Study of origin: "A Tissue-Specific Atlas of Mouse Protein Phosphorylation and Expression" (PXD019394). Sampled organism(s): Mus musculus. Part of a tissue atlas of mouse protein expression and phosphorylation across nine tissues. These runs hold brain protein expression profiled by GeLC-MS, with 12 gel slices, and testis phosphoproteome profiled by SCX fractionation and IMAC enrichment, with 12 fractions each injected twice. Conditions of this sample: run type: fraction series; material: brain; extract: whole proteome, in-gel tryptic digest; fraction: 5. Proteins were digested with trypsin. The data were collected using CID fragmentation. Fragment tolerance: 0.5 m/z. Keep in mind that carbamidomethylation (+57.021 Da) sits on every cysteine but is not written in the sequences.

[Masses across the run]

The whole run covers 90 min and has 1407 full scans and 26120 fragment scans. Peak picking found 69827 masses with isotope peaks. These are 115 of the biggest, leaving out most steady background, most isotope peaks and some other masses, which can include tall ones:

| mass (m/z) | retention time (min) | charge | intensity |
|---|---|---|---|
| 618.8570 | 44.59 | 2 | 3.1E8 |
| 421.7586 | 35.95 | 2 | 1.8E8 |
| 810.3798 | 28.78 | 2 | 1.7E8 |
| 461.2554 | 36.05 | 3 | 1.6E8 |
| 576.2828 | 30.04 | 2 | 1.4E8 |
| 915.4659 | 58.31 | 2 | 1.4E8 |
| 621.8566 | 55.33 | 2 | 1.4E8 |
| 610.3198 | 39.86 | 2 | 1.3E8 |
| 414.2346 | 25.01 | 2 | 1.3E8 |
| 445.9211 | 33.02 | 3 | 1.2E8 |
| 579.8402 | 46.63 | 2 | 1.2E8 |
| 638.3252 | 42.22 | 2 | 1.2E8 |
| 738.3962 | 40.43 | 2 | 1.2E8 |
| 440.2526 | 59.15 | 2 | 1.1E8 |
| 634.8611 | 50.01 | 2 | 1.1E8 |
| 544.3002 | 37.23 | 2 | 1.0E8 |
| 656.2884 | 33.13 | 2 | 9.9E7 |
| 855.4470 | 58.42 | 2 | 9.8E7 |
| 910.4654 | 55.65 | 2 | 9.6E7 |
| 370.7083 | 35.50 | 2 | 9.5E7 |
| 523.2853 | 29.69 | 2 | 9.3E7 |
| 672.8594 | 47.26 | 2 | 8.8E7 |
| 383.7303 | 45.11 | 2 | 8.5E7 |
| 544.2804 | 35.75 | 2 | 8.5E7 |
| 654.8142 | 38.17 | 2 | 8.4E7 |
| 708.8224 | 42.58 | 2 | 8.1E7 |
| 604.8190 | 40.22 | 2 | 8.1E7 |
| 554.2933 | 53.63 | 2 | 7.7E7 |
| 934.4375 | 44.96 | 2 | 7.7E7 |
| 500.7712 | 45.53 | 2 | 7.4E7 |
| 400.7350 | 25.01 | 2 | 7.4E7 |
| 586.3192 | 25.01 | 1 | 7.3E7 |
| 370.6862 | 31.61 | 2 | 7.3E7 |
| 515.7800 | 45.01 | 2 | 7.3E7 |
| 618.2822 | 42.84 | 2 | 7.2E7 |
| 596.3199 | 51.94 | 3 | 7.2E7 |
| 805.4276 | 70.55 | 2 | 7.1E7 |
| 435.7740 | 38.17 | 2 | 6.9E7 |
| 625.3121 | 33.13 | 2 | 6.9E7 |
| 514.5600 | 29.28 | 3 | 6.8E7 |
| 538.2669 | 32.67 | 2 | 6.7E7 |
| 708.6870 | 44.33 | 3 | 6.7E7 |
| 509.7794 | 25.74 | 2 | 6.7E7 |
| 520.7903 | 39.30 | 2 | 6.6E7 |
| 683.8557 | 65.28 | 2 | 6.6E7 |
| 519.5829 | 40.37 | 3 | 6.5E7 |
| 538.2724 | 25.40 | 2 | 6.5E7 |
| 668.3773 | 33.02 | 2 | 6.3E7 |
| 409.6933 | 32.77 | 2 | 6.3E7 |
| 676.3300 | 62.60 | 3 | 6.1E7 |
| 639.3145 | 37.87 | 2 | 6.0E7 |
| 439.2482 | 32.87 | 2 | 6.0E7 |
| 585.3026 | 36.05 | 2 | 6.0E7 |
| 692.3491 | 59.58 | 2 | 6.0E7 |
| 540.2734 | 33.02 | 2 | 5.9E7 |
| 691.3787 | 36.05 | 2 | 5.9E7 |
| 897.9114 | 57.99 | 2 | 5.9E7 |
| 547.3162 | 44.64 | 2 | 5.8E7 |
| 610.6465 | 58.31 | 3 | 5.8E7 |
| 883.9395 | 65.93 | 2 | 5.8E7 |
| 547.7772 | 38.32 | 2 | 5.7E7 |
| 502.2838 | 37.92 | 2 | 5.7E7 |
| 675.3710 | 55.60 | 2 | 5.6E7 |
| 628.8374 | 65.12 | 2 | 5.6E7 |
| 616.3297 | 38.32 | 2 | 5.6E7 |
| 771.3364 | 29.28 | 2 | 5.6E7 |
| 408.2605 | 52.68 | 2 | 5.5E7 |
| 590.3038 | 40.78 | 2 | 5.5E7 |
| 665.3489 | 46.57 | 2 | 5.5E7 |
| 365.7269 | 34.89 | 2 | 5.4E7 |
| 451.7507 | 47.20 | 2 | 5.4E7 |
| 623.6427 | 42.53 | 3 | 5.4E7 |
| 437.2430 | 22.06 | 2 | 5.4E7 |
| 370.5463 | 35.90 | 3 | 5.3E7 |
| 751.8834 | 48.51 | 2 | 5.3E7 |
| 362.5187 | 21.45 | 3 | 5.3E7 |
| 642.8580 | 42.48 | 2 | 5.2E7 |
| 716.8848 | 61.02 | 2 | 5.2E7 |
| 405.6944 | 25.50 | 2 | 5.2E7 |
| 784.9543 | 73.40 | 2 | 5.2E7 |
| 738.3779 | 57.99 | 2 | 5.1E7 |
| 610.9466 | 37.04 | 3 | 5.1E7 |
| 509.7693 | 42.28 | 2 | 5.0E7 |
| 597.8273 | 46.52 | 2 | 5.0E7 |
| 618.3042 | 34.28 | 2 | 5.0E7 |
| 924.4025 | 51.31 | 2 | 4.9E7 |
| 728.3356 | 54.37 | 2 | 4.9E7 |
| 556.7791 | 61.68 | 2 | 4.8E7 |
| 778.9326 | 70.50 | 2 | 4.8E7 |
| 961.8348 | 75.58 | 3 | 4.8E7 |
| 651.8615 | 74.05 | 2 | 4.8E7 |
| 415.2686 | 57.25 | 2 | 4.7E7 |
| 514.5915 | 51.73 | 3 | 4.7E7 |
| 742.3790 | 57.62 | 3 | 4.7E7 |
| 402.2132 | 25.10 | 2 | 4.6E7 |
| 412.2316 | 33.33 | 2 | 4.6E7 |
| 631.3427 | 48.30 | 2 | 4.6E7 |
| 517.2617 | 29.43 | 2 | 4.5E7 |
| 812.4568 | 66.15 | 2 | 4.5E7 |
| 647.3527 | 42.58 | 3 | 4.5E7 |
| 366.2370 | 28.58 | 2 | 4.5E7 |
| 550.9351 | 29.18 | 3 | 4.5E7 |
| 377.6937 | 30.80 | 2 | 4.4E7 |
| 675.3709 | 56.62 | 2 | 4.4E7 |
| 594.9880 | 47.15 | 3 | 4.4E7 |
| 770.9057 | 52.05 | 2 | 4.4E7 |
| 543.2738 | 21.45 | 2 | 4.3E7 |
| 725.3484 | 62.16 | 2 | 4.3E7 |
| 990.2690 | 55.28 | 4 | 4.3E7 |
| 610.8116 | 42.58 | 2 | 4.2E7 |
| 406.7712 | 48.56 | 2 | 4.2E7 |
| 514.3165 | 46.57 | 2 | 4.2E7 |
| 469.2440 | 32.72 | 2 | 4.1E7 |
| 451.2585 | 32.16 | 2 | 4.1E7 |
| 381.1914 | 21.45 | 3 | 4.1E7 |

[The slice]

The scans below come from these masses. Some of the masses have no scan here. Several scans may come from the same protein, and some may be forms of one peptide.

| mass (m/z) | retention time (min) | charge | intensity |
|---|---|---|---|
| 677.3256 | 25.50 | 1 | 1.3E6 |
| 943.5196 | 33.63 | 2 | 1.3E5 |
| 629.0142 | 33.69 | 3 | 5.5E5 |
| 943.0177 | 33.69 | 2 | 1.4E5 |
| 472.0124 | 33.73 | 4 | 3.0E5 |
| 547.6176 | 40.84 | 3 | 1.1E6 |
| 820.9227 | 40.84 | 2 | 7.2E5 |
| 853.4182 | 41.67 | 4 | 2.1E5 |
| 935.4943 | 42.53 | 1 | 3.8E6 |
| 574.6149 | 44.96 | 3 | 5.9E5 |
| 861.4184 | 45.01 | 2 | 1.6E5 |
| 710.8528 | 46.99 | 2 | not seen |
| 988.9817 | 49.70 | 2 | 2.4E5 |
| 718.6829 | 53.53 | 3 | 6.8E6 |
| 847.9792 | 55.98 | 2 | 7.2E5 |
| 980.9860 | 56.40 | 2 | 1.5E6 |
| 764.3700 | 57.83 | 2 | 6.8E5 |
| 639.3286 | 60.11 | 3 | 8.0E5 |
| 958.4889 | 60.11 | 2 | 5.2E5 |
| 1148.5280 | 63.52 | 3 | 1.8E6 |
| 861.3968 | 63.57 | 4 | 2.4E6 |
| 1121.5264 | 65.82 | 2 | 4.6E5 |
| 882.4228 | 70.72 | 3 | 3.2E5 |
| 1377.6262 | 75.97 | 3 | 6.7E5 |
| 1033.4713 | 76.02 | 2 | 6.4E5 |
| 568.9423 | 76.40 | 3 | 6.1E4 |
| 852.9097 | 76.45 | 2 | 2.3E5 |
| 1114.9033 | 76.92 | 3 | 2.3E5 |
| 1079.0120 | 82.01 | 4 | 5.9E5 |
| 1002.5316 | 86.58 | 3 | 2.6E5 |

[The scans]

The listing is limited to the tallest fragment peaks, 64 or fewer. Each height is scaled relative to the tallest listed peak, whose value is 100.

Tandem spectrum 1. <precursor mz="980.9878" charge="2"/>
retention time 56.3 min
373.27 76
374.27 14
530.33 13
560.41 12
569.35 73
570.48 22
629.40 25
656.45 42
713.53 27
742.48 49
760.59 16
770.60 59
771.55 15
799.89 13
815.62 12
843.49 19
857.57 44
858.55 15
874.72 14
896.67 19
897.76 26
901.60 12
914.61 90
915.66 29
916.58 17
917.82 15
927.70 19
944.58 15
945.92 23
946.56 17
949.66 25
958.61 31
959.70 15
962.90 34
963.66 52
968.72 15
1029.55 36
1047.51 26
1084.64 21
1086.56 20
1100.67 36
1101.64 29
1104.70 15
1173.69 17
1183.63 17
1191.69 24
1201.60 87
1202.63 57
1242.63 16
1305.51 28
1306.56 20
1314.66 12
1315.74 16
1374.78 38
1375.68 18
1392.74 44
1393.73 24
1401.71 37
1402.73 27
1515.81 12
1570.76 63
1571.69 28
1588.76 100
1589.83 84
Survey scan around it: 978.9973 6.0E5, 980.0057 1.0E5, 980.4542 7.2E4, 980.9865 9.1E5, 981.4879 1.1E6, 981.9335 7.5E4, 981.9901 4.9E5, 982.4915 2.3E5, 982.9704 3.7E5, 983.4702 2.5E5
Sequences that fit:
* SMEVLSITDAGSGGSPVPTR (99%)
From: Serine/threonine-protein kinase BRSK1 (Brsk1, Q5RJI5)
Peak identities: [(373.27, "y3+"), (569.35, "y5+"), (656.45, "y6+"), (713.53, "y7+"), (770.60, "y8+"), (857.57, "y9+"), (914.61, "y10+"), (1100.67, "y12+"), (1201.60, "y13+"), (1314.66, "y14+"), (1401.71, "y15+"), (560.41, "b5+"), (760.59, "b7+"), (1047.51, "b10+"), (1104.70, "b11+"), (1191.69, "b12+"), (1305.51, "b14+"), (1392.74, "b15+"), (1588.76, "b17+"), (1183.63, "y13-H2O+"), (629.40, "b6-H2O+"), (742.48, "b7-H2O+"), (843.49, "b8-H2O+"), (958.61, "b9-H2O+"), (1029.55, "b10-H2O+"), (1086.56, "b11-H2O+"), (1173.69, "b12-H2O+"), (1374.78, "b15-H2O+"), (1570.76, "b17-H2O+"), (374.27, "y3+ isotope"), (570.48, "y5+ isotope"), (771.55, "y8+ isotope"), (858.55, "y9+ isotope"), (915.66, "y10+ isotope"), (959.70, "b9-H2O+ isotope"), (1101.64, "y12+ isotope"), (1202.63, "y13+ isotope"), (1306.56, "b14+ isotope"), (1375.68, "b15-H2O+ isotope"), (1393.73, "b15+ isotope"), (1402.73, "y15+ isotope"), (1571.69, "b17-H2O+ isotope"), (1589.83, "b17+ isotope")]

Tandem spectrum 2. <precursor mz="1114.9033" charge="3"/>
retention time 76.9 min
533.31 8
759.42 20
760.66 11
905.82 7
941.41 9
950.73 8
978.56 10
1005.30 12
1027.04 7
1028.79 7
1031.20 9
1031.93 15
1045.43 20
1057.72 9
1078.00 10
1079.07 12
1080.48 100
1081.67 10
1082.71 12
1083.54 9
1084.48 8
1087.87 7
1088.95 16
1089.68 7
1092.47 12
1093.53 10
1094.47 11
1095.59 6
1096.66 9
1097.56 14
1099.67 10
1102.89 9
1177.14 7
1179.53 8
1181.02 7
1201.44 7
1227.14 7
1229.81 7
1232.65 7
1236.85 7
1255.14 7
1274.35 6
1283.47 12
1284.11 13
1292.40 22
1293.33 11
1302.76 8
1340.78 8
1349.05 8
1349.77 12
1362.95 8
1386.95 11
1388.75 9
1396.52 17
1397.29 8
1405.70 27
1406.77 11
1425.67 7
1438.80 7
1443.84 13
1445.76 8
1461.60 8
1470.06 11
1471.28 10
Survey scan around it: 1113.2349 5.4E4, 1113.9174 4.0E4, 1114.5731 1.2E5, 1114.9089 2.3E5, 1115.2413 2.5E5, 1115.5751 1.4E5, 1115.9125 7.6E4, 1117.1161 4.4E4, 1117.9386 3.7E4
Sequences that fit:
* VFHLQAACEVQ[+0.9840]VSALSSAGGTENLILLEQEK (35%)
* VFHLQ[+0.9840]AACEVQVSALSSAGGTENLILLEQEK (25%)
* VFHLQAACEVQVSALSSAGGTENLILLEQEK with an M+1 precursor (15%)
From: Beta-adducin (Add2, Q9QYB8), if the peptide is right
Peak identities (best match): [(533.31, "y4+"), (759.42, "y6+"), (1099.67, "y9+"), (1386.95, "y12+"), (1443.84, "y13+"), (1094.47, "y21++"), (950.73, "b18++"), (1179.53, "b23++"), (1405.70, "b27++"), (1082.71, "y9-NH3+"), (1425.67, "y13-H2O+"), (1227.14, "b24-H2O++"), (1083.54, "y9-NH3+ isotope")]

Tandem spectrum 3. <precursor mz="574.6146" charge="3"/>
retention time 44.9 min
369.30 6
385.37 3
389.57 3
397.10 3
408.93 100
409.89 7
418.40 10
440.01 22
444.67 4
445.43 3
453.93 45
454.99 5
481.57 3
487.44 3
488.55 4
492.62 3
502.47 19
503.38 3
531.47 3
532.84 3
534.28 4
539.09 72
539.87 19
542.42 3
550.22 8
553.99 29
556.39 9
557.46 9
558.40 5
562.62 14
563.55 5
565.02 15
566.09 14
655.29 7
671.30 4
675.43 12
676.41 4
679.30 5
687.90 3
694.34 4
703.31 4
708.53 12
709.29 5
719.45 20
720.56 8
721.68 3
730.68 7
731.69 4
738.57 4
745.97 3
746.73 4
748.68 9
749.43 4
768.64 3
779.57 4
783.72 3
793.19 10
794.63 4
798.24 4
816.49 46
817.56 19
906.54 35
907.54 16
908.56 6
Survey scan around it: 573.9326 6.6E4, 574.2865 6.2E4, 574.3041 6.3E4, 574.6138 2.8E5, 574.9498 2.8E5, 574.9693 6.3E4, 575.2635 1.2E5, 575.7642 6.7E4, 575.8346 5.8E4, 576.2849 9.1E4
Sequences that fit:
* LLEHMGGPAPPDSSWK (90%)
From: Glutamate carboxypeptidase 2 (Folh1, O35409)
Peak identities: [(719.45, "y6+"), (816.49, "y7+"), (408.93, "y7++"), (550.22, "y11++"), (748.68, "y14++"), (738.57, "b7+"), (418.40, "b8++"), (906.54, "b9+"), (453.93, "b9++"), (502.47, "b10++"), (720.56, "y6+ isotope"), (817.56, "y7+ isotope"), (907.54, "b9+ isotope")]

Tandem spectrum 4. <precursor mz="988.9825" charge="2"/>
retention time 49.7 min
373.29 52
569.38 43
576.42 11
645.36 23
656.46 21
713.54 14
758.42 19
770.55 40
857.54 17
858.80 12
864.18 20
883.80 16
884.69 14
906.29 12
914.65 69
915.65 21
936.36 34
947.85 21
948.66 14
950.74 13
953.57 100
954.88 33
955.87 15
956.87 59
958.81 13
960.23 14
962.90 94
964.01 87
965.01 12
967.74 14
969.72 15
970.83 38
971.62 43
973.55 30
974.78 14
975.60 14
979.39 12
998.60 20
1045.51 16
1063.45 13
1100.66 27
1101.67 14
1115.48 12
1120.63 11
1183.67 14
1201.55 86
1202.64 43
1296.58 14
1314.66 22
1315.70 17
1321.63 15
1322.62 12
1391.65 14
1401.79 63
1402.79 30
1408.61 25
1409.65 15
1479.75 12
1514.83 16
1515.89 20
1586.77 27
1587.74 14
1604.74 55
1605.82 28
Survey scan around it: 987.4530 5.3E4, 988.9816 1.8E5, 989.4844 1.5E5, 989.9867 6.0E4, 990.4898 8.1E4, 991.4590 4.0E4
Compared with scan 1, this peptide measures about 15.99 Da heavier. Recurring here: that scan's y7+, y8+, y9+, y10+, y12+, y13+, y14+ and y15+. Shifted by that mass: scan 1's b5+ to 576.42, b10+ to 1063.45, b11+ to 1120.63, b14+ to 1321.63, b15+ to 1408.61.
Sequences that fit:
* SM[+15.9949]EVLSITDAGSGGSPVPTR (99%)
From: Serine/threonine-protein kinase BRSK1 (Brsk1, Q5RJI5)
Peak identities: [(373.29, "y3+"), (569.38, "y5+"), (656.46, "y6+"), (713.54, "y7+"), (770.55, "y8+"), (857.54, "y9+"), (914.65, "y10+"), (1100.66, "y12+"), (1201.55, "y13+"), (1314.66, "y14+"), (1401.79, "y15+"), (1514.83, "y16+"), (576.42, "b5+"), (1063.45, "b10+"), (1120.63, "b11+"), (1321.63, "b14+"), (1408.61, "b15+"), (1604.74, "b17+"), (1183.67, "y13-H2O+"), (645.36, "b6-H2O+"), (758.42, "b7-H2O+"), (1045.51, "b10-H2O+"), (1586.77, "b17-H2O+"), (915.65, "y10+ isotope"), (1101.67, "y12+ isotope"), (1202.64, "y13+ isotope"), (1315.70, "y14+ isotope"), (1322.62, "b14+ isotope"), (1402.79, "y15+ isotope"), (1409.65, "b15+ isotope"), (1587.74, "b17-H2O+ isotope"), (1605.82, "b17+ isotope")]

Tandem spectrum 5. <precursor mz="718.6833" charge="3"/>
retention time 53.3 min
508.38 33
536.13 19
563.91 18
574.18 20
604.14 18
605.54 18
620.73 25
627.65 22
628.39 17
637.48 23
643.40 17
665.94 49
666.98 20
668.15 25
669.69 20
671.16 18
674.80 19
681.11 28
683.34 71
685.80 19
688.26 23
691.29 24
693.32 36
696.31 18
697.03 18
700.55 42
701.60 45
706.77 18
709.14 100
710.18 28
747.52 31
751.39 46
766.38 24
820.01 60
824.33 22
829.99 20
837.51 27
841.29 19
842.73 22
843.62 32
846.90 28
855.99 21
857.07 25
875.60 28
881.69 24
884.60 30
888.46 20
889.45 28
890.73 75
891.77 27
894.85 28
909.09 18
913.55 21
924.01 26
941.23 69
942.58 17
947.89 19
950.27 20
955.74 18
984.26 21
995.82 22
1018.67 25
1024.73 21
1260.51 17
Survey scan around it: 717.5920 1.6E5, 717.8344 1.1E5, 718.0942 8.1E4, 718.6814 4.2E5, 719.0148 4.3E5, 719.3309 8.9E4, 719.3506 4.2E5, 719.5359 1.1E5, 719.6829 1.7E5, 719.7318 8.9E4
Sequences that fit:
* LCIEHVEEHGLDVDGIYR (99%)
From: Rho GTPase-activating protein 12 (Arhgap12, Q8C0D4)
Peak identities: [(508.38, "y4+"), (837.51, "y7+"), (637.48, "y11++"), (701.60, "y12++"), (751.39, "y13++"), (820.01, "y14++"), (884.60, "y15++"), (941.23, "y16++"), (574.18, "b9++"), (766.38, "b13++"), (909.09, "b16++"), (843.62, "b15-H2O++")]

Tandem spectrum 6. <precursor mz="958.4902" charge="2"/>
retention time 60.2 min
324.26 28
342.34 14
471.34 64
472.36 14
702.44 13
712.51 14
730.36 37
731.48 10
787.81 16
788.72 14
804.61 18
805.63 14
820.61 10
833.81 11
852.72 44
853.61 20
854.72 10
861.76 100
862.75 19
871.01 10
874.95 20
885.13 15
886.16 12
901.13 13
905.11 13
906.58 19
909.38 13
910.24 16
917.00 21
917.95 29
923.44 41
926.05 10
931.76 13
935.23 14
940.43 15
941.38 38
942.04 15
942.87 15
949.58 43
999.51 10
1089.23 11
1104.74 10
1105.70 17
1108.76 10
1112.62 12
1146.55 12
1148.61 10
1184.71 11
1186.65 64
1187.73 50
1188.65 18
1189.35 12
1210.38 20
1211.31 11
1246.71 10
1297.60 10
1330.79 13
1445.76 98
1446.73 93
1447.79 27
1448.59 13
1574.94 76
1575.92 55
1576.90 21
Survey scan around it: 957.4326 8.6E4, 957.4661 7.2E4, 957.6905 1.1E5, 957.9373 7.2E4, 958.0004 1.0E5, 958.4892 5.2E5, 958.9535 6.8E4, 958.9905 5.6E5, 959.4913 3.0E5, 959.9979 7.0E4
Sequences that fit:
* HGFPYQPTALAFDPVQK (99%)
From: Syntaxin-binding protein 5-like (Stxbp5l, Q5DQR4)
Peak identities: [(471.34, "y4+"), (804.61, "y7+"), (1186.65, "y11+"), (1574.94, "y14+"), (861.76, "y15++"), (342.34, "b3+"), (730.36, "b6+"), (999.51, "b9+"), (1112.62, "b10+"), (1330.79, "b12+"), (1445.76, "b13+"), (852.72, "y15-H2O++"), (324.26, "b3-H2O+"), (712.51, "b6-H2O+"), (702.44, "a6+"), (949.58, "prec-H2O++"), (472.36, "y4+ isotope"), (731.48, "b6+ isotope"), (1187.73, "y11+ isotope"), (1446.73, "b13+ isotope"), (1575.92, "y14+ isotope")]

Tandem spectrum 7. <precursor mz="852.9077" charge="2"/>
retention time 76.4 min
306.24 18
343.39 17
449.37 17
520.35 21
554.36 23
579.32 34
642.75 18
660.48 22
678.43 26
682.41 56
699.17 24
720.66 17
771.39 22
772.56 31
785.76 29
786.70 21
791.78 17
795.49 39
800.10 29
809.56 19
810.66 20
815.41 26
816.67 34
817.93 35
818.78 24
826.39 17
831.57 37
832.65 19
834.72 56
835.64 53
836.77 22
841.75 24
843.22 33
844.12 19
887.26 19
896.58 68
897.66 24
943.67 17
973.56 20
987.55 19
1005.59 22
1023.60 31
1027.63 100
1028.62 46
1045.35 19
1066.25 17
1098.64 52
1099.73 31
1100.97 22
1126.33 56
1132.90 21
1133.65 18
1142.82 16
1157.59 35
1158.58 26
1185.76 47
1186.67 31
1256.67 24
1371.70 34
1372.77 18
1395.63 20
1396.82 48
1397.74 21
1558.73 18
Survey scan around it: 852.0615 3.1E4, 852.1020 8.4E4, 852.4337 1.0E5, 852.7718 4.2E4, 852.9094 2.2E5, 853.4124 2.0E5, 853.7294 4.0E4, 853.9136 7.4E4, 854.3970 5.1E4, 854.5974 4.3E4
Sequences that fit:
* FWDASAMTLQMLYK (99%)
From: Syntaxin-binding protein 5-like (Stxbp5l, Q5DQR4)
Peak identities: [(554.36, "y4+"), (682.41, "y5+"), (795.49, "y6+"), (896.58, "y7+"), (1027.63, "y8+"), (1098.64, "y9+"), (1185.76, "y10+"), (1256.67, "y11+"), (1371.70, "y12+"), (520.35, "b4+"), (678.43, "b6+"), (809.56, "b7+"), (1023.60, "b9+"), (1395.63, "b12+"), (1558.73, "b13+"), (660.48, "b6-H2O+"), (1005.59, "b9-H2O+"), (1133.65, "b10-H2O+"), (306.24, "a2+"), (579.32, "a5+"), (897.66, "y7+ isotope"), (1028.62, "y8+ isotope"), (1099.73, "y9+ isotope"), (1186.67, "y10+ isotope"), (1372.77, "y12+ isotope")]

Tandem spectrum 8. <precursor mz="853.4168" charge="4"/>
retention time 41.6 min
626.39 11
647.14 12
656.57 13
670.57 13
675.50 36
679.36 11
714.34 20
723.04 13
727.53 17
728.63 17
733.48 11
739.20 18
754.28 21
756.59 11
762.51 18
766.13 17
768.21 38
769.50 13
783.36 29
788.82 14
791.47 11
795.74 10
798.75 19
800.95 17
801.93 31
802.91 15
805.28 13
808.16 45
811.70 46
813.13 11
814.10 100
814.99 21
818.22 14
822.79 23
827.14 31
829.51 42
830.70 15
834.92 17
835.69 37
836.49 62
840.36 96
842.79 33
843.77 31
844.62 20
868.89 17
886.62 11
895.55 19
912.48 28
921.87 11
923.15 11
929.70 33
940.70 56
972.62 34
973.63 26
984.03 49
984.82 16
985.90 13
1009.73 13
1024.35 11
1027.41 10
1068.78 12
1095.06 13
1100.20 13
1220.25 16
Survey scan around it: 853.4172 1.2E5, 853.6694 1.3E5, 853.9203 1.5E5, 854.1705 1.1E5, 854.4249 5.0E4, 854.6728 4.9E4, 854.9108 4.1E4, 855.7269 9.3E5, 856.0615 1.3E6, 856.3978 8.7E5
Sequences that fit:
* KVLDGLTASSPGSGSSSGSNSGGAGSGSVHPGGTAGLPR (99%)
From: Syntaxin-binding protein 5-like (Stxbp5l, Q5DQR4)
Peak identities: [(675.50, "y15++"), (811.70, "y19++"), (940.70, "y22++"), (984.03, "y23++"), (1027.41, "y24++"), (1220.25, "y29++"), (814.10, "y29+++"), (842.79, "y30+++"), (626.39, "b6+"), (727.53, "b7+"), (972.62, "b10+"), (723.04, "b16++"), (895.55, "b20++ or y32+++"), (973.63, "b10+ isotope")]

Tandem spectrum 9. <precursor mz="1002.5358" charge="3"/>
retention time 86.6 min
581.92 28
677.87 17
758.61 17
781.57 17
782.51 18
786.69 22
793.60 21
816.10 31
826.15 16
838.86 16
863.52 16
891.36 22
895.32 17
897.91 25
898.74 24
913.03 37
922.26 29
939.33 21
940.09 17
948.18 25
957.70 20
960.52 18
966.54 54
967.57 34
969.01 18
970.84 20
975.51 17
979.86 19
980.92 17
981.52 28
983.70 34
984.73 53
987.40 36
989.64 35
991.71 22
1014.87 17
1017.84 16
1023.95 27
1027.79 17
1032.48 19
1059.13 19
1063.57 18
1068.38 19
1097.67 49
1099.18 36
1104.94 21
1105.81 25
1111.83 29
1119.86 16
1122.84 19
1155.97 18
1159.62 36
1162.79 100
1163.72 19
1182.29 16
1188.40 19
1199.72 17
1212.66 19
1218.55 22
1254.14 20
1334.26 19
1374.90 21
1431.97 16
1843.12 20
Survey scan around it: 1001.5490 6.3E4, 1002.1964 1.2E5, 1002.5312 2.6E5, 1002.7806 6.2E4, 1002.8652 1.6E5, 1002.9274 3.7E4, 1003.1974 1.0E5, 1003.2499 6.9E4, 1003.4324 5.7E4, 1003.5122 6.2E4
Sequences that fit:
* NAQVALTIWDVYGPGSAVPVGGTTVSLFGK with an M+1 precursor (60%)
From: Phosphatidylinositol 3-kinase catalytic subunit type 3 (Pik3c3, Q6PF93), if the peptide is right
Peak identities: [(966.54, "y10+"), (1162.79, "y12+"), (581.92, "y12++"), (816.10, "y18++"), (897.91, "y19++"), (1097.67, "y22++"), (1374.90, "b12+"), (1843.12, "b18+"), (922.26, "b18++"), (970.84, "b19++"), (863.52, "b17-H2O++"), (913.03, "b18-H2O++"), (793.60, "b15++ or b8-H2O+"), (967.57, "y10+ isotope"), (1163.72, "y12+ isotope")]

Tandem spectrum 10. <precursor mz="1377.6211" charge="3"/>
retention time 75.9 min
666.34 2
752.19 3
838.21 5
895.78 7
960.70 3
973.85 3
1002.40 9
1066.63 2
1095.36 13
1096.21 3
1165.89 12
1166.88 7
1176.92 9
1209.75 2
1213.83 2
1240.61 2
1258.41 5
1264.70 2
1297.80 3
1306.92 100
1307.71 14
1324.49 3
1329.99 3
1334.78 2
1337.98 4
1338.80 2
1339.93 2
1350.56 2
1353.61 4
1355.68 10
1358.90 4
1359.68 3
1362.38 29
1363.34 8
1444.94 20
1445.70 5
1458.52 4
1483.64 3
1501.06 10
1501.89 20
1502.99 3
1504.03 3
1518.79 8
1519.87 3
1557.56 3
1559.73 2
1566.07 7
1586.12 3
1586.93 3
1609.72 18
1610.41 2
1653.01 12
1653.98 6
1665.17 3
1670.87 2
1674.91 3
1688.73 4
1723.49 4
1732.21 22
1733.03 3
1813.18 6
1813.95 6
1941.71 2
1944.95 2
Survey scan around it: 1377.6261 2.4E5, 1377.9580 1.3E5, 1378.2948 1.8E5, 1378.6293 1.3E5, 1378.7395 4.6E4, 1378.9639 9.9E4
Sequences that fit:
* LEDFYSASSELFEPYYGEGGVDGDGDITRPEN[+0.9840]INAFR (45%)
* LEDFYSASSELFEPYYGEGGVDGDGDITRPENIN[+0.9840]AFR (35%)
The doubt is over which residue is modified.
From: Cap-specific mRNA (nucleoside-2'-O-)-methyltransferase 1 (Cmtr1, Q9DBC3), if the peptide is right
Peak identities (best match): [(666.34, "y11++"), (1002.40, "y19++"), (1095.36, "y21++"), (1176.92, "y22++"), (1306.92, "y24++"), (1444.94, "y26++"), (1501.89, "y27++"), (1609.72, "y29++"), (1653.01, "y30++"), (1688.73, "y31++"), (1732.21, "y32++"), (1944.95, "y35++"), (1518.79, "b13+"), (1941.71, "b16+"), (1519.87, "b13+ isotope")]

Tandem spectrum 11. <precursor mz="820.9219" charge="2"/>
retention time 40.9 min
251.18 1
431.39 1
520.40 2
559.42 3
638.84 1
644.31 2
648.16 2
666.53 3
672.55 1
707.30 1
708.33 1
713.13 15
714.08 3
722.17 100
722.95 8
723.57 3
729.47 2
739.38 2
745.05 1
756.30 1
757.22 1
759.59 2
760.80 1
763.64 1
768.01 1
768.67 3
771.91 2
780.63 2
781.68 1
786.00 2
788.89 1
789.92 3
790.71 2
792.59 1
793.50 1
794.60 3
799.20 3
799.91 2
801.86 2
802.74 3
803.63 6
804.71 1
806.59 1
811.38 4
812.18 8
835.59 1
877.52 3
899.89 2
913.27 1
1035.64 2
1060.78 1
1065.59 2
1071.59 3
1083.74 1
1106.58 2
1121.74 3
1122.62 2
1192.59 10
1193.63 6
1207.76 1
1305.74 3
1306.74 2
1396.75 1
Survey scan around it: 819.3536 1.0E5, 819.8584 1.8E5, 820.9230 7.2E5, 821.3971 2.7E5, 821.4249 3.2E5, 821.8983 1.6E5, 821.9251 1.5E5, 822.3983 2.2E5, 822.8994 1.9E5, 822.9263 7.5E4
Sequences that fit:
* TPHLAGTQNNFELAK (90%)
From: Glutamate carboxypeptidase 2 (Folh1, O35409)
Peak identities: [(1121.74, "y10+"), (1192.59, "y11+"), (1305.74, "y12+"), (722.17, "y13++"), (713.13, "y13-H2O++"), (559.42, "b6-H2O+"), (812.18, "prec-H2O++"), (1122.62, "y10+ isotope"), (1193.63, "y11+ isotope"), (1306.74, "y12+ isotope")]

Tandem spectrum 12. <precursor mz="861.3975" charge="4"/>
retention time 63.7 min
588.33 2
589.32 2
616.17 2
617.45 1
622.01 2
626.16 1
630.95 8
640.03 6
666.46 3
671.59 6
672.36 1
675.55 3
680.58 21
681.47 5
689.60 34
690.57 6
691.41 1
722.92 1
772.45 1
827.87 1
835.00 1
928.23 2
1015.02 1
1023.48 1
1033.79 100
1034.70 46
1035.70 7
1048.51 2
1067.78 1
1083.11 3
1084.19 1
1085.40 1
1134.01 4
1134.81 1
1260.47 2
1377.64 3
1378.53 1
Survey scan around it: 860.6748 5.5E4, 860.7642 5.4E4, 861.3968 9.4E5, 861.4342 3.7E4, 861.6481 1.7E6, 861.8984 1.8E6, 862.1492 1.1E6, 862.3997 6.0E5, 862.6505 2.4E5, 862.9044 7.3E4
Sequences that fit:
* GDADTKDESEETVPNPFSQLTDQELEEYKK (60%)
From: Beta-adducin (Add2, Q9QYB8), if the peptide is right
Peak identities: [(928.23, "y15++"), (1033.79, "y17++"), (1083.11, "y18++"), (1134.01, "y19++"), (588.33, "b6+"), (640.03, "b12++"), (1377.64, "b13+"), (630.95, "b12-H2O++"), (680.58, "b13-H2O++"), (689.60, "y17+++ or b13++"), (1378.53, "b13+ isotope")]

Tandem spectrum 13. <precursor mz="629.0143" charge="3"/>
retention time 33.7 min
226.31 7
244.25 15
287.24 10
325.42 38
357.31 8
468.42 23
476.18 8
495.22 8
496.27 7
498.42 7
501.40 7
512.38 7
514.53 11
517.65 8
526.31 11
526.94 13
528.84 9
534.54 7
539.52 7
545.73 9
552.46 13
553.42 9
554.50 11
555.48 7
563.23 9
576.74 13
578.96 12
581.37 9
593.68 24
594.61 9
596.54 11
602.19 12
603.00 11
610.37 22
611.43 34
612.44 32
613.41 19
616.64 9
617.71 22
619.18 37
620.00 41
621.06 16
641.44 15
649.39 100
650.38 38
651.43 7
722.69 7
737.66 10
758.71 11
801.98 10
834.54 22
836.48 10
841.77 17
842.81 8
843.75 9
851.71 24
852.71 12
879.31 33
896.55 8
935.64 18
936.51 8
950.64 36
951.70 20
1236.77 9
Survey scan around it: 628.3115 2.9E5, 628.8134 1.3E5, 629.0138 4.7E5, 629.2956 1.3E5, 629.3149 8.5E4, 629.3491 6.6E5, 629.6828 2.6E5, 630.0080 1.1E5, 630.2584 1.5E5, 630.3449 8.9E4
Sequences that fit:
* KAGLAEAPLVTGQPGPGHGK (99%)
From: Phosphatidylinositol 4-phosphate 5-kinase type-1 gamma (Pip5k1c, O70161)
Peak identities: [(495.22, "y5+"), (552.46, "y6+"), (649.39, "y7+"), (325.42, "y7++"), (834.54, "y9+"), (935.64, "y10+"), (468.42, "y10++"), (758.71, "y16++"), (843.75, "y18++"), (879.31, "y19++"), (641.44, "b7+"), (851.71, "b9+"), (950.64, "b10+"), (476.18, "b10++"), (526.31, "b11++"), (1236.77, "b13+"), (619.18, "b13++"), (841.77, "b18++"), (534.54, "y6-H2O+"), (650.38, "y7+ isotope"), (852.71, "b9+ isotope"), (936.51, "y10+ isotope"), (951.70, "b10+ isotope")]

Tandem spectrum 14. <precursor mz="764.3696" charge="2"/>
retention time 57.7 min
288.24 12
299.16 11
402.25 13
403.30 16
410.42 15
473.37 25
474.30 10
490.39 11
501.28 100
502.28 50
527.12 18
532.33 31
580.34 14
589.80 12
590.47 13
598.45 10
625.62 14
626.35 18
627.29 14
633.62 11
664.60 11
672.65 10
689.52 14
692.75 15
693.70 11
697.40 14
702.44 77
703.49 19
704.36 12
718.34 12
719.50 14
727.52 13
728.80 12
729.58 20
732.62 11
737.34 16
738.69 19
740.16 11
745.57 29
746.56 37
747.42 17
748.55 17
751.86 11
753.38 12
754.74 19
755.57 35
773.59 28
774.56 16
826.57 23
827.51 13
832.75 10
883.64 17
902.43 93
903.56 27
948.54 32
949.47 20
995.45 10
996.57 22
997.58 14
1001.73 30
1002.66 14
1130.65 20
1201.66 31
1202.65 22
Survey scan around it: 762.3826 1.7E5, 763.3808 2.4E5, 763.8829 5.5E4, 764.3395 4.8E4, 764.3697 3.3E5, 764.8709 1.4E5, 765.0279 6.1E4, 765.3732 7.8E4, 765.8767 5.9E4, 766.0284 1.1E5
Sequences that fit:
* YYAEVEAGIEDLR (99%)
From: Exocyst complex component 2 (Exoc2, Q9D4H1)
Peak identities: [(288.24, "y2+"), (403.30, "y3+"), (532.33, "y4+"), (702.44, "y6+"), (773.59, "y7+"), (902.43, "y8+"), (1001.73, "y9+"), (501.28, "y9++"), (1130.65, "y10+"), (1201.66, "y11+"), (527.12, "b4+"), (626.35, "b5+"), (826.57, "b7+"), (883.64, "b8+"), (996.57, "b9+"), (737.34, "b6-H2O+"), (299.16, "a2+"), (598.45, "a5+"), (755.57, "prec-H2O++"), (703.49, "y6+ isotope"), (774.56, "y7+ isotope"), (827.51, "b7+ isotope"), (903.56, "y8+ isotope"), (997.58, "b9+ isotope"), (1002.66, "y9+ isotope"), (1202.65, "y11+ isotope")]

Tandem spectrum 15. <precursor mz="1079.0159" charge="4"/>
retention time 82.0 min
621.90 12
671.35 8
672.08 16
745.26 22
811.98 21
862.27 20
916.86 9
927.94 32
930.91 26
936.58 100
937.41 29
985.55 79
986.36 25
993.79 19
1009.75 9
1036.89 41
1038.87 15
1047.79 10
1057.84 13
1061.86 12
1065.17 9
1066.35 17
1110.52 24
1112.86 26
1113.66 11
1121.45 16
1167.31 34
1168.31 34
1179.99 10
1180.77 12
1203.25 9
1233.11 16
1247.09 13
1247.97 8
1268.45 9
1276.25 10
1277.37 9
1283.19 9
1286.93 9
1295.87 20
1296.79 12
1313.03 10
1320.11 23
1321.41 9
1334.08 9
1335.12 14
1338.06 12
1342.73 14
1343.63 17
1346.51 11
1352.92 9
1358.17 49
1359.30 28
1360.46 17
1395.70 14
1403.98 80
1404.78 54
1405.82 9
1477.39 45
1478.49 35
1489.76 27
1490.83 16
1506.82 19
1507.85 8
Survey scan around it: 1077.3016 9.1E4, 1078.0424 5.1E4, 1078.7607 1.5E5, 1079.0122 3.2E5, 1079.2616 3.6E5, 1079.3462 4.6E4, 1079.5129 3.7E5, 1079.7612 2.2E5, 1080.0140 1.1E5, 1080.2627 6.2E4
Sequences that fit:
* QIADFMASTSHAVFPASSMNFSMMTPINDLHTADSLN[+0.9840]LAK (45%)
* QIADFMASTSHAVFPASSMNFSMMTPIN[+0.9840]DLHTADSLNLAK (35%)
The doubt is over which residue is modified.
From: Beta-adducin (Add2, Q9QYB8), if the peptide is right
Peak identities (best match): [(811.98, "y15++"), (927.94, "y17++"), (1110.52, "y20++"), (1167.31, "y21++"), (1233.11, "y22++"), (1320.11, "y24++"), (1403.98, "y26++"), (936.58, "y26+++"), (1477.39, "y27++"), (985.55, "y27+++"), (1358.17, "y38+++"), (1506.82, "b14+"), (1047.79, "b20++"), (1295.87, "b24++"), (1489.76, "b14-NH3+"), (1490.83, "b14-NH3+ isotope"), (1507.85, "b14+ isotope")]

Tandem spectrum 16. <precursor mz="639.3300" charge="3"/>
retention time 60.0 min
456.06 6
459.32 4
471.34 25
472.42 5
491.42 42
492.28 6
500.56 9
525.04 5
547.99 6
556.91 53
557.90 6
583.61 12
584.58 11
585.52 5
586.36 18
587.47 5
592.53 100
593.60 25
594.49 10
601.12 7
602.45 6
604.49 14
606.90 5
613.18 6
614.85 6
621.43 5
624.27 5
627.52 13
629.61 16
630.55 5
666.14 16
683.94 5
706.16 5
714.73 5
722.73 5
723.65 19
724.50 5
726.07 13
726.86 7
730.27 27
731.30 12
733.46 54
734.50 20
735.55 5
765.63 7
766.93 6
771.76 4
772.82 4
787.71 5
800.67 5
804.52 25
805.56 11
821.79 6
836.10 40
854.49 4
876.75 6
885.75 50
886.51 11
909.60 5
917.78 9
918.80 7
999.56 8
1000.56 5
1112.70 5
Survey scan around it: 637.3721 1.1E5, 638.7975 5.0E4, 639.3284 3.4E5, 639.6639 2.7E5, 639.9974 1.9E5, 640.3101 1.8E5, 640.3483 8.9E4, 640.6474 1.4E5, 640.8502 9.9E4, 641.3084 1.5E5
Same neutral mass as scan 6, at another charge and at about the same time. Shared peaks include that scan's b9+, b10+, y4+ and y7+.
Sequences that fit:
* HGFPYQPTALAFDPVQK (99%)
From: Syntaxin-binding protein 5-like (Stxbp5l, Q5DQR4)
Peak identities: [(471.34, "y4+"), (586.36, "y5+"), (733.46, "y6+"), (804.52, "y7+"), (459.32, "y8++"), (602.45, "b5+"), (999.56, "b9+"), (500.56, "b9++"), (1112.70, "b10+"), (556.91, "b10++"), (592.53, "b11++"), (666.14, "b12++"), (723.65, "b13++"), (885.75, "b16++"), (491.42, "b9-H2O++"), (472.42, "y4+ isotope"), (587.47, "y5+ isotope"), (734.50, "y6+ isotope"), (805.56, "y7+ isotope"), (1000.56, "b9+ isotope")]

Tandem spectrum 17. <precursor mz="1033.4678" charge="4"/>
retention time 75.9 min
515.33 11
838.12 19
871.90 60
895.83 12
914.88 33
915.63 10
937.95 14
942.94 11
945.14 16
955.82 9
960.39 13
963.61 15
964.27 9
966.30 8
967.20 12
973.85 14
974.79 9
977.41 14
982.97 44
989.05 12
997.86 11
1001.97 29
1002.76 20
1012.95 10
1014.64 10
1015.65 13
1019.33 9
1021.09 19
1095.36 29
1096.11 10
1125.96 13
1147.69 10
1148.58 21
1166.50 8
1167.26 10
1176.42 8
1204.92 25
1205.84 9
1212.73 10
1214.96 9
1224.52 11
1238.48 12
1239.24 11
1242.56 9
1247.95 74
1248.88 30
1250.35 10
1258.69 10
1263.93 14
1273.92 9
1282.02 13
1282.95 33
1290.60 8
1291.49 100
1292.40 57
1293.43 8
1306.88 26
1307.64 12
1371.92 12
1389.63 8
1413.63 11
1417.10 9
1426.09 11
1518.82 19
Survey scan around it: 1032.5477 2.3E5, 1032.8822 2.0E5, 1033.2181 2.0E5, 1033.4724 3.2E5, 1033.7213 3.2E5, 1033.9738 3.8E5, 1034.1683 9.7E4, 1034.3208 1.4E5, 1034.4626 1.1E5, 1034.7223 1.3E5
Sequences that fit:
* LEDFYSASSELFEPYYGEGGVDGDGDITRPENINAFR with an M+1 precursor (50%)
* LEDFYSASSELFEPYYGEGGVDGDGDITRPENIN[+0.9840]AFR (20%)
* LEDFYSASSELFEPYYGEGGVDGDGDITRPEN[+0.9840]INAFR (20%)
A deamidated peptide is hard to tell from a heavier isotope of the unmodified one.
From: Cap-specific mRNA (nucleoside-2'-O-)-methyltransferase 1 (Cmtr1, Q9DBC3)
Peak identities (best match): [(960.39, "y8+"), (838.12, "y15++"), (945.14, "y17++"), (973.85, "y18++"), (1001.97, "y19++"), (1095.36, "y21++"), (1176.42, "y22++"), (1306.88, "y24++"), (871.90, "y24+++"), (914.88, "y25+++"), (963.61, "y26+++"), (1242.56, "b11+"), (1389.63, "b12+"), (1518.82, "b13+"), (1224.52, "b11-H2O+"), (1247.95, "b23-H2O++")]

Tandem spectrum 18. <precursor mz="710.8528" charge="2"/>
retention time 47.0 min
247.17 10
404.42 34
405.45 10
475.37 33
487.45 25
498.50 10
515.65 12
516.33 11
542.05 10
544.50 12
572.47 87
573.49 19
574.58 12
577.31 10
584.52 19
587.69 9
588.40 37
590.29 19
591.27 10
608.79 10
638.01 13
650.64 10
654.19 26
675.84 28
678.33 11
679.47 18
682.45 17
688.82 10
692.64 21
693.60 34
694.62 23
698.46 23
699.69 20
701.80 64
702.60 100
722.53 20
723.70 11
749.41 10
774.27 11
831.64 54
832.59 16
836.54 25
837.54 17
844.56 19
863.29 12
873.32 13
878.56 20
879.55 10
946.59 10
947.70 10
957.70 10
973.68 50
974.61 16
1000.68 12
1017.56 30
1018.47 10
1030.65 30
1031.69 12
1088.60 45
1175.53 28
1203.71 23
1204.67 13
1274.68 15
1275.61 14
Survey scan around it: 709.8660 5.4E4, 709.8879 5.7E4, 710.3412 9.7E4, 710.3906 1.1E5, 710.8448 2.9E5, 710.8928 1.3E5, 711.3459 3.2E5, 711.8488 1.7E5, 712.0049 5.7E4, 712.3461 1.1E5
Sequences that fit:
* FGNEEQQLAWAK (70%)
From: Epidermal growth factor receptor substrate 15-like 1 (Eps15l1, Q60902), if the peptide is right
Peak identities: [(404.42, "y3+"), (475.37, "y4+"), (588.40, "y5+"), (844.56, "y7+"), (973.68, "y8+"), (487.45, "y8++"), (577.31, "b5+"), (946.59, "b8+"), (1017.56, "b9+"), (1203.71, "b10+"), (1274.68, "b11+"), (701.80, "prec-H2O++"), (405.45, "y3+ isotope"), (974.61, "y8+ isotope"), (1018.47, "b9+ isotope"), (1204.67, "b10+ isotope"), (1275.61, "b11+ isotope")]

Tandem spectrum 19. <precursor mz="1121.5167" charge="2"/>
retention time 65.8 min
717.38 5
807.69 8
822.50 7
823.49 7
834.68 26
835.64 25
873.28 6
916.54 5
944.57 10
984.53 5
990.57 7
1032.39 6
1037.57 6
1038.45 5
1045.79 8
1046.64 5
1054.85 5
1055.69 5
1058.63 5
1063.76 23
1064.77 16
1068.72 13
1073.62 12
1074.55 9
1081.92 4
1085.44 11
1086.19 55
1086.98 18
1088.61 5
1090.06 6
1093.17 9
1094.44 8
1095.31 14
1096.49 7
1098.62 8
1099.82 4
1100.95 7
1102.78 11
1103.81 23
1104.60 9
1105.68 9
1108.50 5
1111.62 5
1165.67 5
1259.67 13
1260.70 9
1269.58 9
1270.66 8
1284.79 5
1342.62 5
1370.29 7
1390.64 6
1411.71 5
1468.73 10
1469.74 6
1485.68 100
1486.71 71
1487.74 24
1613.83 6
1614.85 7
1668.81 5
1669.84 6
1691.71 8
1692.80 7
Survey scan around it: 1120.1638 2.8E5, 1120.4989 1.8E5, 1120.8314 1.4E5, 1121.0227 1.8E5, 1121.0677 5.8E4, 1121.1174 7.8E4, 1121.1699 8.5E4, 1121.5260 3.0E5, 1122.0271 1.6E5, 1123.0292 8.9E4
Sequences that fit:
* DFFSMKPEWENLNQSNVR with an M+1 precursor (45%)
From: Solute carrier family 12 member 5 (Slc12a5, Q91V14), if the peptide is right
Peak identities: [(717.38, "y6+"), (944.57, "y8+"), (1073.62, "y9+"), (1259.67, "y10+"), (1485.68, "y12+"), (1613.83, "y13+"), (807.69, "y13++"), (916.54, "y15++"), (1063.76, "y17++"), (1411.71, "b11+"), (1055.69, "y9-H2O+"), (1468.73, "y12-NH3+"), (1269.58, "a10+"), (1074.55, "y9+ isotope"), (1260.70, "y10+ isotope"), (1469.74, "y12-NH3+ isotope"), (1486.71, "y12+ isotope"), (1614.85, "y13+ isotope")]

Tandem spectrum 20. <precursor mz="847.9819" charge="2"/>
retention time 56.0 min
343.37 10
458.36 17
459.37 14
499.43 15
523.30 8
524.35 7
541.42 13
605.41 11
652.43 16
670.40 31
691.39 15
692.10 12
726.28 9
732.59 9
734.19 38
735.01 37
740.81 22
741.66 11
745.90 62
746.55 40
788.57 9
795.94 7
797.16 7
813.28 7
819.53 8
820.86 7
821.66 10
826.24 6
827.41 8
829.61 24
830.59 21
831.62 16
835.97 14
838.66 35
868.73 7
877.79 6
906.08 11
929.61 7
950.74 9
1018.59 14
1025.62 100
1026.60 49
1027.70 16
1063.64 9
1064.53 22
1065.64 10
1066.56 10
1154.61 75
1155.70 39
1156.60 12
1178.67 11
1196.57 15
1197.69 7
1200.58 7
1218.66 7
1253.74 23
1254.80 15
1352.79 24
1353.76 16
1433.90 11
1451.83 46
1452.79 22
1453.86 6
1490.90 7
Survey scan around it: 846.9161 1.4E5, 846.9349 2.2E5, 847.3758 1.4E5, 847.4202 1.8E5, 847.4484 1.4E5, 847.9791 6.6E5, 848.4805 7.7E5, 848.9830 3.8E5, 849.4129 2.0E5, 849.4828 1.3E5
Sequences that fit: none found

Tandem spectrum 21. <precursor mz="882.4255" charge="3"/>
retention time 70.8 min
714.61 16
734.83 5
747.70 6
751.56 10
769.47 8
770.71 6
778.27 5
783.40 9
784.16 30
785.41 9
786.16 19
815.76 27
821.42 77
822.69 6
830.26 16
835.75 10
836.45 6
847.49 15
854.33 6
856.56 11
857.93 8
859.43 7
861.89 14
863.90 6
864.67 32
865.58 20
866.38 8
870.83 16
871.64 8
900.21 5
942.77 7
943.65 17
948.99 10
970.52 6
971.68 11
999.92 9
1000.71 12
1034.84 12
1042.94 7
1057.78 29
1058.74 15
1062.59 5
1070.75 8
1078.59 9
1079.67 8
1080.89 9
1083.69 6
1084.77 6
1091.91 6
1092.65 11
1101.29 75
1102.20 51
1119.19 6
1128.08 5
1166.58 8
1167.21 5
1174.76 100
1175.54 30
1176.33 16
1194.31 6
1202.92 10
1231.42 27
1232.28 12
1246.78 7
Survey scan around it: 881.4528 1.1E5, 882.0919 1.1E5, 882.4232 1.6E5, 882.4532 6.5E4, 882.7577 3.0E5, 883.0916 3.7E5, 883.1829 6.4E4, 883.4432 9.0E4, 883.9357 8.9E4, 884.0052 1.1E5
Sequences that fit:
* ALLFSN[+0.9840]NSQELHPDPFQAEDPFK (35%)
* ALLFSNNSQ[+0.9840]ELHPDPFQAEDPFK (25%)
* ALLFSNNSQELHPDPFQ[+0.9840]AEDPFK (15%)
* ALLFSNN[+0.9840]SQELHPDPFQAEDPFK (15%)
The doubt is over which residue is modified.
From: Epidermal growth factor receptor substrate 15-like 1 (Eps15l1, Q60902)
Peak identities (best match): [(1078.59, "y9+"), (714.61, "y12++"), (835.75, "y14++"), (999.92, "y17++"), (1057.78, "y18++"), (1101.29, "y19++"), (1174.76, "y20++"), (1231.42, "y21++"), (821.42, "y21+++"), (784.16, "b14++"), (970.52, "b17++"), (1070.75, "b19++"), (1128.08, "b20++")]

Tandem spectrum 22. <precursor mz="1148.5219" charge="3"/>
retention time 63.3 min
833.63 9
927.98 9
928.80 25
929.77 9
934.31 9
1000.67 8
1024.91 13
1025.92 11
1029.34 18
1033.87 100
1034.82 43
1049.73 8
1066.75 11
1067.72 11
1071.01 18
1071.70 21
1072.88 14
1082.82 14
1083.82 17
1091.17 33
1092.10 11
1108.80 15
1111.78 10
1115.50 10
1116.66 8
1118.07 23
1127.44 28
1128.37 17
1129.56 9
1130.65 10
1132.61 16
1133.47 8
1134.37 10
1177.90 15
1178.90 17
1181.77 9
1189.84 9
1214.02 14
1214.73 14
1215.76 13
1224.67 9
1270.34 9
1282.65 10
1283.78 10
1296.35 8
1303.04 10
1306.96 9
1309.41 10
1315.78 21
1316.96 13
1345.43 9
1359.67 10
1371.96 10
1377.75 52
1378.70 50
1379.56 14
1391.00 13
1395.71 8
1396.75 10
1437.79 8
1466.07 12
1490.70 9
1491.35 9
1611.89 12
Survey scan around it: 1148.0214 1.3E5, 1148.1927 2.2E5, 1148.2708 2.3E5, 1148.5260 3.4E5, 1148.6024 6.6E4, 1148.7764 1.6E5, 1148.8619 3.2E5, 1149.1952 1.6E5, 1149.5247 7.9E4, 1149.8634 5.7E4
Sequences that fit:
* GDADTKDESEETVPN[+0.9840]PFSQLTDQELEEYKK (35%)
* GDADTKDESEETVPNPFSQ[+0.9840]LTDQELEEYKK (35%)
* GDADTKDESEETVPNPFSQLTDQELEEYKK with an M+1 precursor (5%)
From: Beta-adducin (Add2, Q9QYB8), if the peptide is right
Peak identities (best match): [(1282.65, "y10+"), (1395.71, "y11+"), (927.98, "y15++"), (1033.87, "y17++"), (1083.82, "y18++"), (1134.37, "y19++"), (1306.96, "y22++"), (1091.17, "y28+++"), (1377.75, "b13+"), (1189.84, "b22++ or y20-H2O++"), (1378.70, "b13+ isotope")]

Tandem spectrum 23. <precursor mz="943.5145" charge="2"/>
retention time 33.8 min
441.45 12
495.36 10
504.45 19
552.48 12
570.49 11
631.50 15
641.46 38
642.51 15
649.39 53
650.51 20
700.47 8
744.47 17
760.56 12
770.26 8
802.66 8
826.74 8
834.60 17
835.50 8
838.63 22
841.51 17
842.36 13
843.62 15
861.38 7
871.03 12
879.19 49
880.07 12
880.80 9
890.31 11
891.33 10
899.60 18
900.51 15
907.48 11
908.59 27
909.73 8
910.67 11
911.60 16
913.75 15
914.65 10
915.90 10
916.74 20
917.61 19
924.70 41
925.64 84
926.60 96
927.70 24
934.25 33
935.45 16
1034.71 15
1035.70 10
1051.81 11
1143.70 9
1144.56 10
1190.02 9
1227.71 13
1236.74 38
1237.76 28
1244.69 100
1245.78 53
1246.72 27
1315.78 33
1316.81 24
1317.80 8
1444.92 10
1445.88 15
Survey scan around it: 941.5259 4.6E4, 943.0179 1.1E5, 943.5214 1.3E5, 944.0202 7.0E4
Sequences that fit:
* KAGLAEAPLVTGQPGPGHGK with an M+1 precursor (99%)
From: Phosphatidylinositol 4-phosphate 5-kinase type-1 gamma (Pip5k1c, O70161)
Peak identities: [(495.36, "y5+"), (649.39, "y7+"), (1244.69, "y13+"), (1315.78, "y14+"), (1444.92, "y15+"), (843.62, "y18++"), (879.19, "y19++"), (441.45, "b5+"), (570.49, "b6+"), (641.46, "b7+"), (1051.81, "b11+"), (1236.74, "b13+"), (744.47, "b16++"), (841.51, "b18++"), (1227.71, "y13-NH3+"), (552.48, "y6+ or b6-H2O+"), (834.60, "b9-NH3+ or y9+"), (1034.71, "y11+ or b11-NH3+"), (934.25, "prec-H2O++"), (642.51, "b7+ isotope"), (650.51, "y7+ isotope"), (1237.76, "b13+ isotope"), (1245.78, "y13+ isotope")]

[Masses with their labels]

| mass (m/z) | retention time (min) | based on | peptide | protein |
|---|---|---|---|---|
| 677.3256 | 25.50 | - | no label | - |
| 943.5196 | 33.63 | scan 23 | KAGLAEAPLVTGQPGPGHGK with an M+1 precursor | Pip5k1c |
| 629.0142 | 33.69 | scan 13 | KAGLAEAPLVTGQPGPGHGK | Pip5k1c |
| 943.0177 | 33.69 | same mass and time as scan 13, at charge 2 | KAGLAEAPLVTGQPGPGHGK | Pip5k1c |
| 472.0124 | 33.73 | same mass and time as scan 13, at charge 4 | KAGLAEAPLVTGQPGPGHGK | Pip5k1c |
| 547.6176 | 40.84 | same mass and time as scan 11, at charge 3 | TPHLAGTQNNFELAK | Folh1 |
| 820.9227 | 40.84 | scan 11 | TPHLAGTQNNFELAK | Folh1 |
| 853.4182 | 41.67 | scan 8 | KVLDGLTASSPGSGSSSGSNSGGAGSGSVHPGGTAGLPR | Stxbp5l |
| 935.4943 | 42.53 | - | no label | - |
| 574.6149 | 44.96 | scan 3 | LLEHMGGPAPPDSSWK | Folh1 |
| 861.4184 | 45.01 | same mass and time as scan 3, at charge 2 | LLEHMGGPAPPDSSWK | Folh1 |
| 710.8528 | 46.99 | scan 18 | FGNEEQQLAWAK (uncertain) | Eps15l1, if the peptide is right |
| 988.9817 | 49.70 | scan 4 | SM[+15.9949]EVLSITDAGSGGSPVPTR | Brsk1 |
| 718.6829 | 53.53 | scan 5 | LCIEHVEEHGLDVDGIYR | Arhgap12 |
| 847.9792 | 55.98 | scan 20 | no label | - |
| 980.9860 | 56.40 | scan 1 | SMEVLSITDAGSGGSPVPTR | Brsk1 |
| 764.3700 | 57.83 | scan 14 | YYAEVEAGIEDLR | Exoc2 |
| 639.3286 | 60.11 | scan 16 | HGFPYQPTALAFDPVQK | Stxbp5l |
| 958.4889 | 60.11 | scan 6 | HGFPYQPTALAFDPVQK | Stxbp5l |
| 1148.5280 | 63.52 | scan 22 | GDADTKDESEETVPN[+0.9840]PFSQLTDQELEEYKK (only a guess) | Add2, if the peptide is right |
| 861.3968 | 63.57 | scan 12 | GDADTKDESEETVPNPFSQLTDQELEEYKK (uncertain) | Add2, if the peptide is right |
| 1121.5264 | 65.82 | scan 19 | DFFSMKPEWENLNQSNVR with an M+1 precursor (only a guess) | Slc12a5, if the peptide is right |
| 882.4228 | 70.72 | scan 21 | ALLFSN[+0.9840]NSQELHPDPFQAEDPFK (site uncertain) | Eps15l1 |
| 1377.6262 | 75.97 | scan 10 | LEDFYSASSELFEPYYGEGGVDGDGDITRPEN[+0.9840]INAFR (only a guess) | Cmtr1, if the peptide is right |
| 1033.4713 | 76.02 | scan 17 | LEDFYSASSELFEPYYGEGGVDGDGDITRPENINAFR with an M+1 precursor (uncertain) | Cmtr1 |
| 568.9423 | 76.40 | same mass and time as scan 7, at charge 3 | FWDASAMTLQMLYK | Stxbp5l |
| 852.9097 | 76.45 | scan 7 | FWDASAMTLQMLYK | Stxbp5l |
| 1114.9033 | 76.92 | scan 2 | VFHLQAACEVQ[+0.9840]VSALSSAGGTENLILLEQEK (only a guess) | Add2, if the peptide is right |
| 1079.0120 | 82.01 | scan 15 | QIADFMASTSHAVFPASSMNFSMMTPINDLHTADSLN[+0.9840]LAK (only a guess) | Add2, if the peptide is right |
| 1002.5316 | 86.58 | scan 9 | NAQVALTIWDVYGPGSAVPVGGTTVSLFGK with an M+1 precursor (uncertain) | Pik3c3, if the peptide is right |

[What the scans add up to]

- Scans 3 and 11: 2 peptides of Glutamate carboxypeptidase 2 (Folh1, O35409). These scans cover residues 82-96 and 307-322 of its 752 residues.
- Scans 6, 7, 8 and 16: 3 peptides of Syntaxin-binding protein 5-like (Stxbp5l, Q5DQR4). These scans cover residues 8-46, 66-82 and 474-487 of its 1185 residues.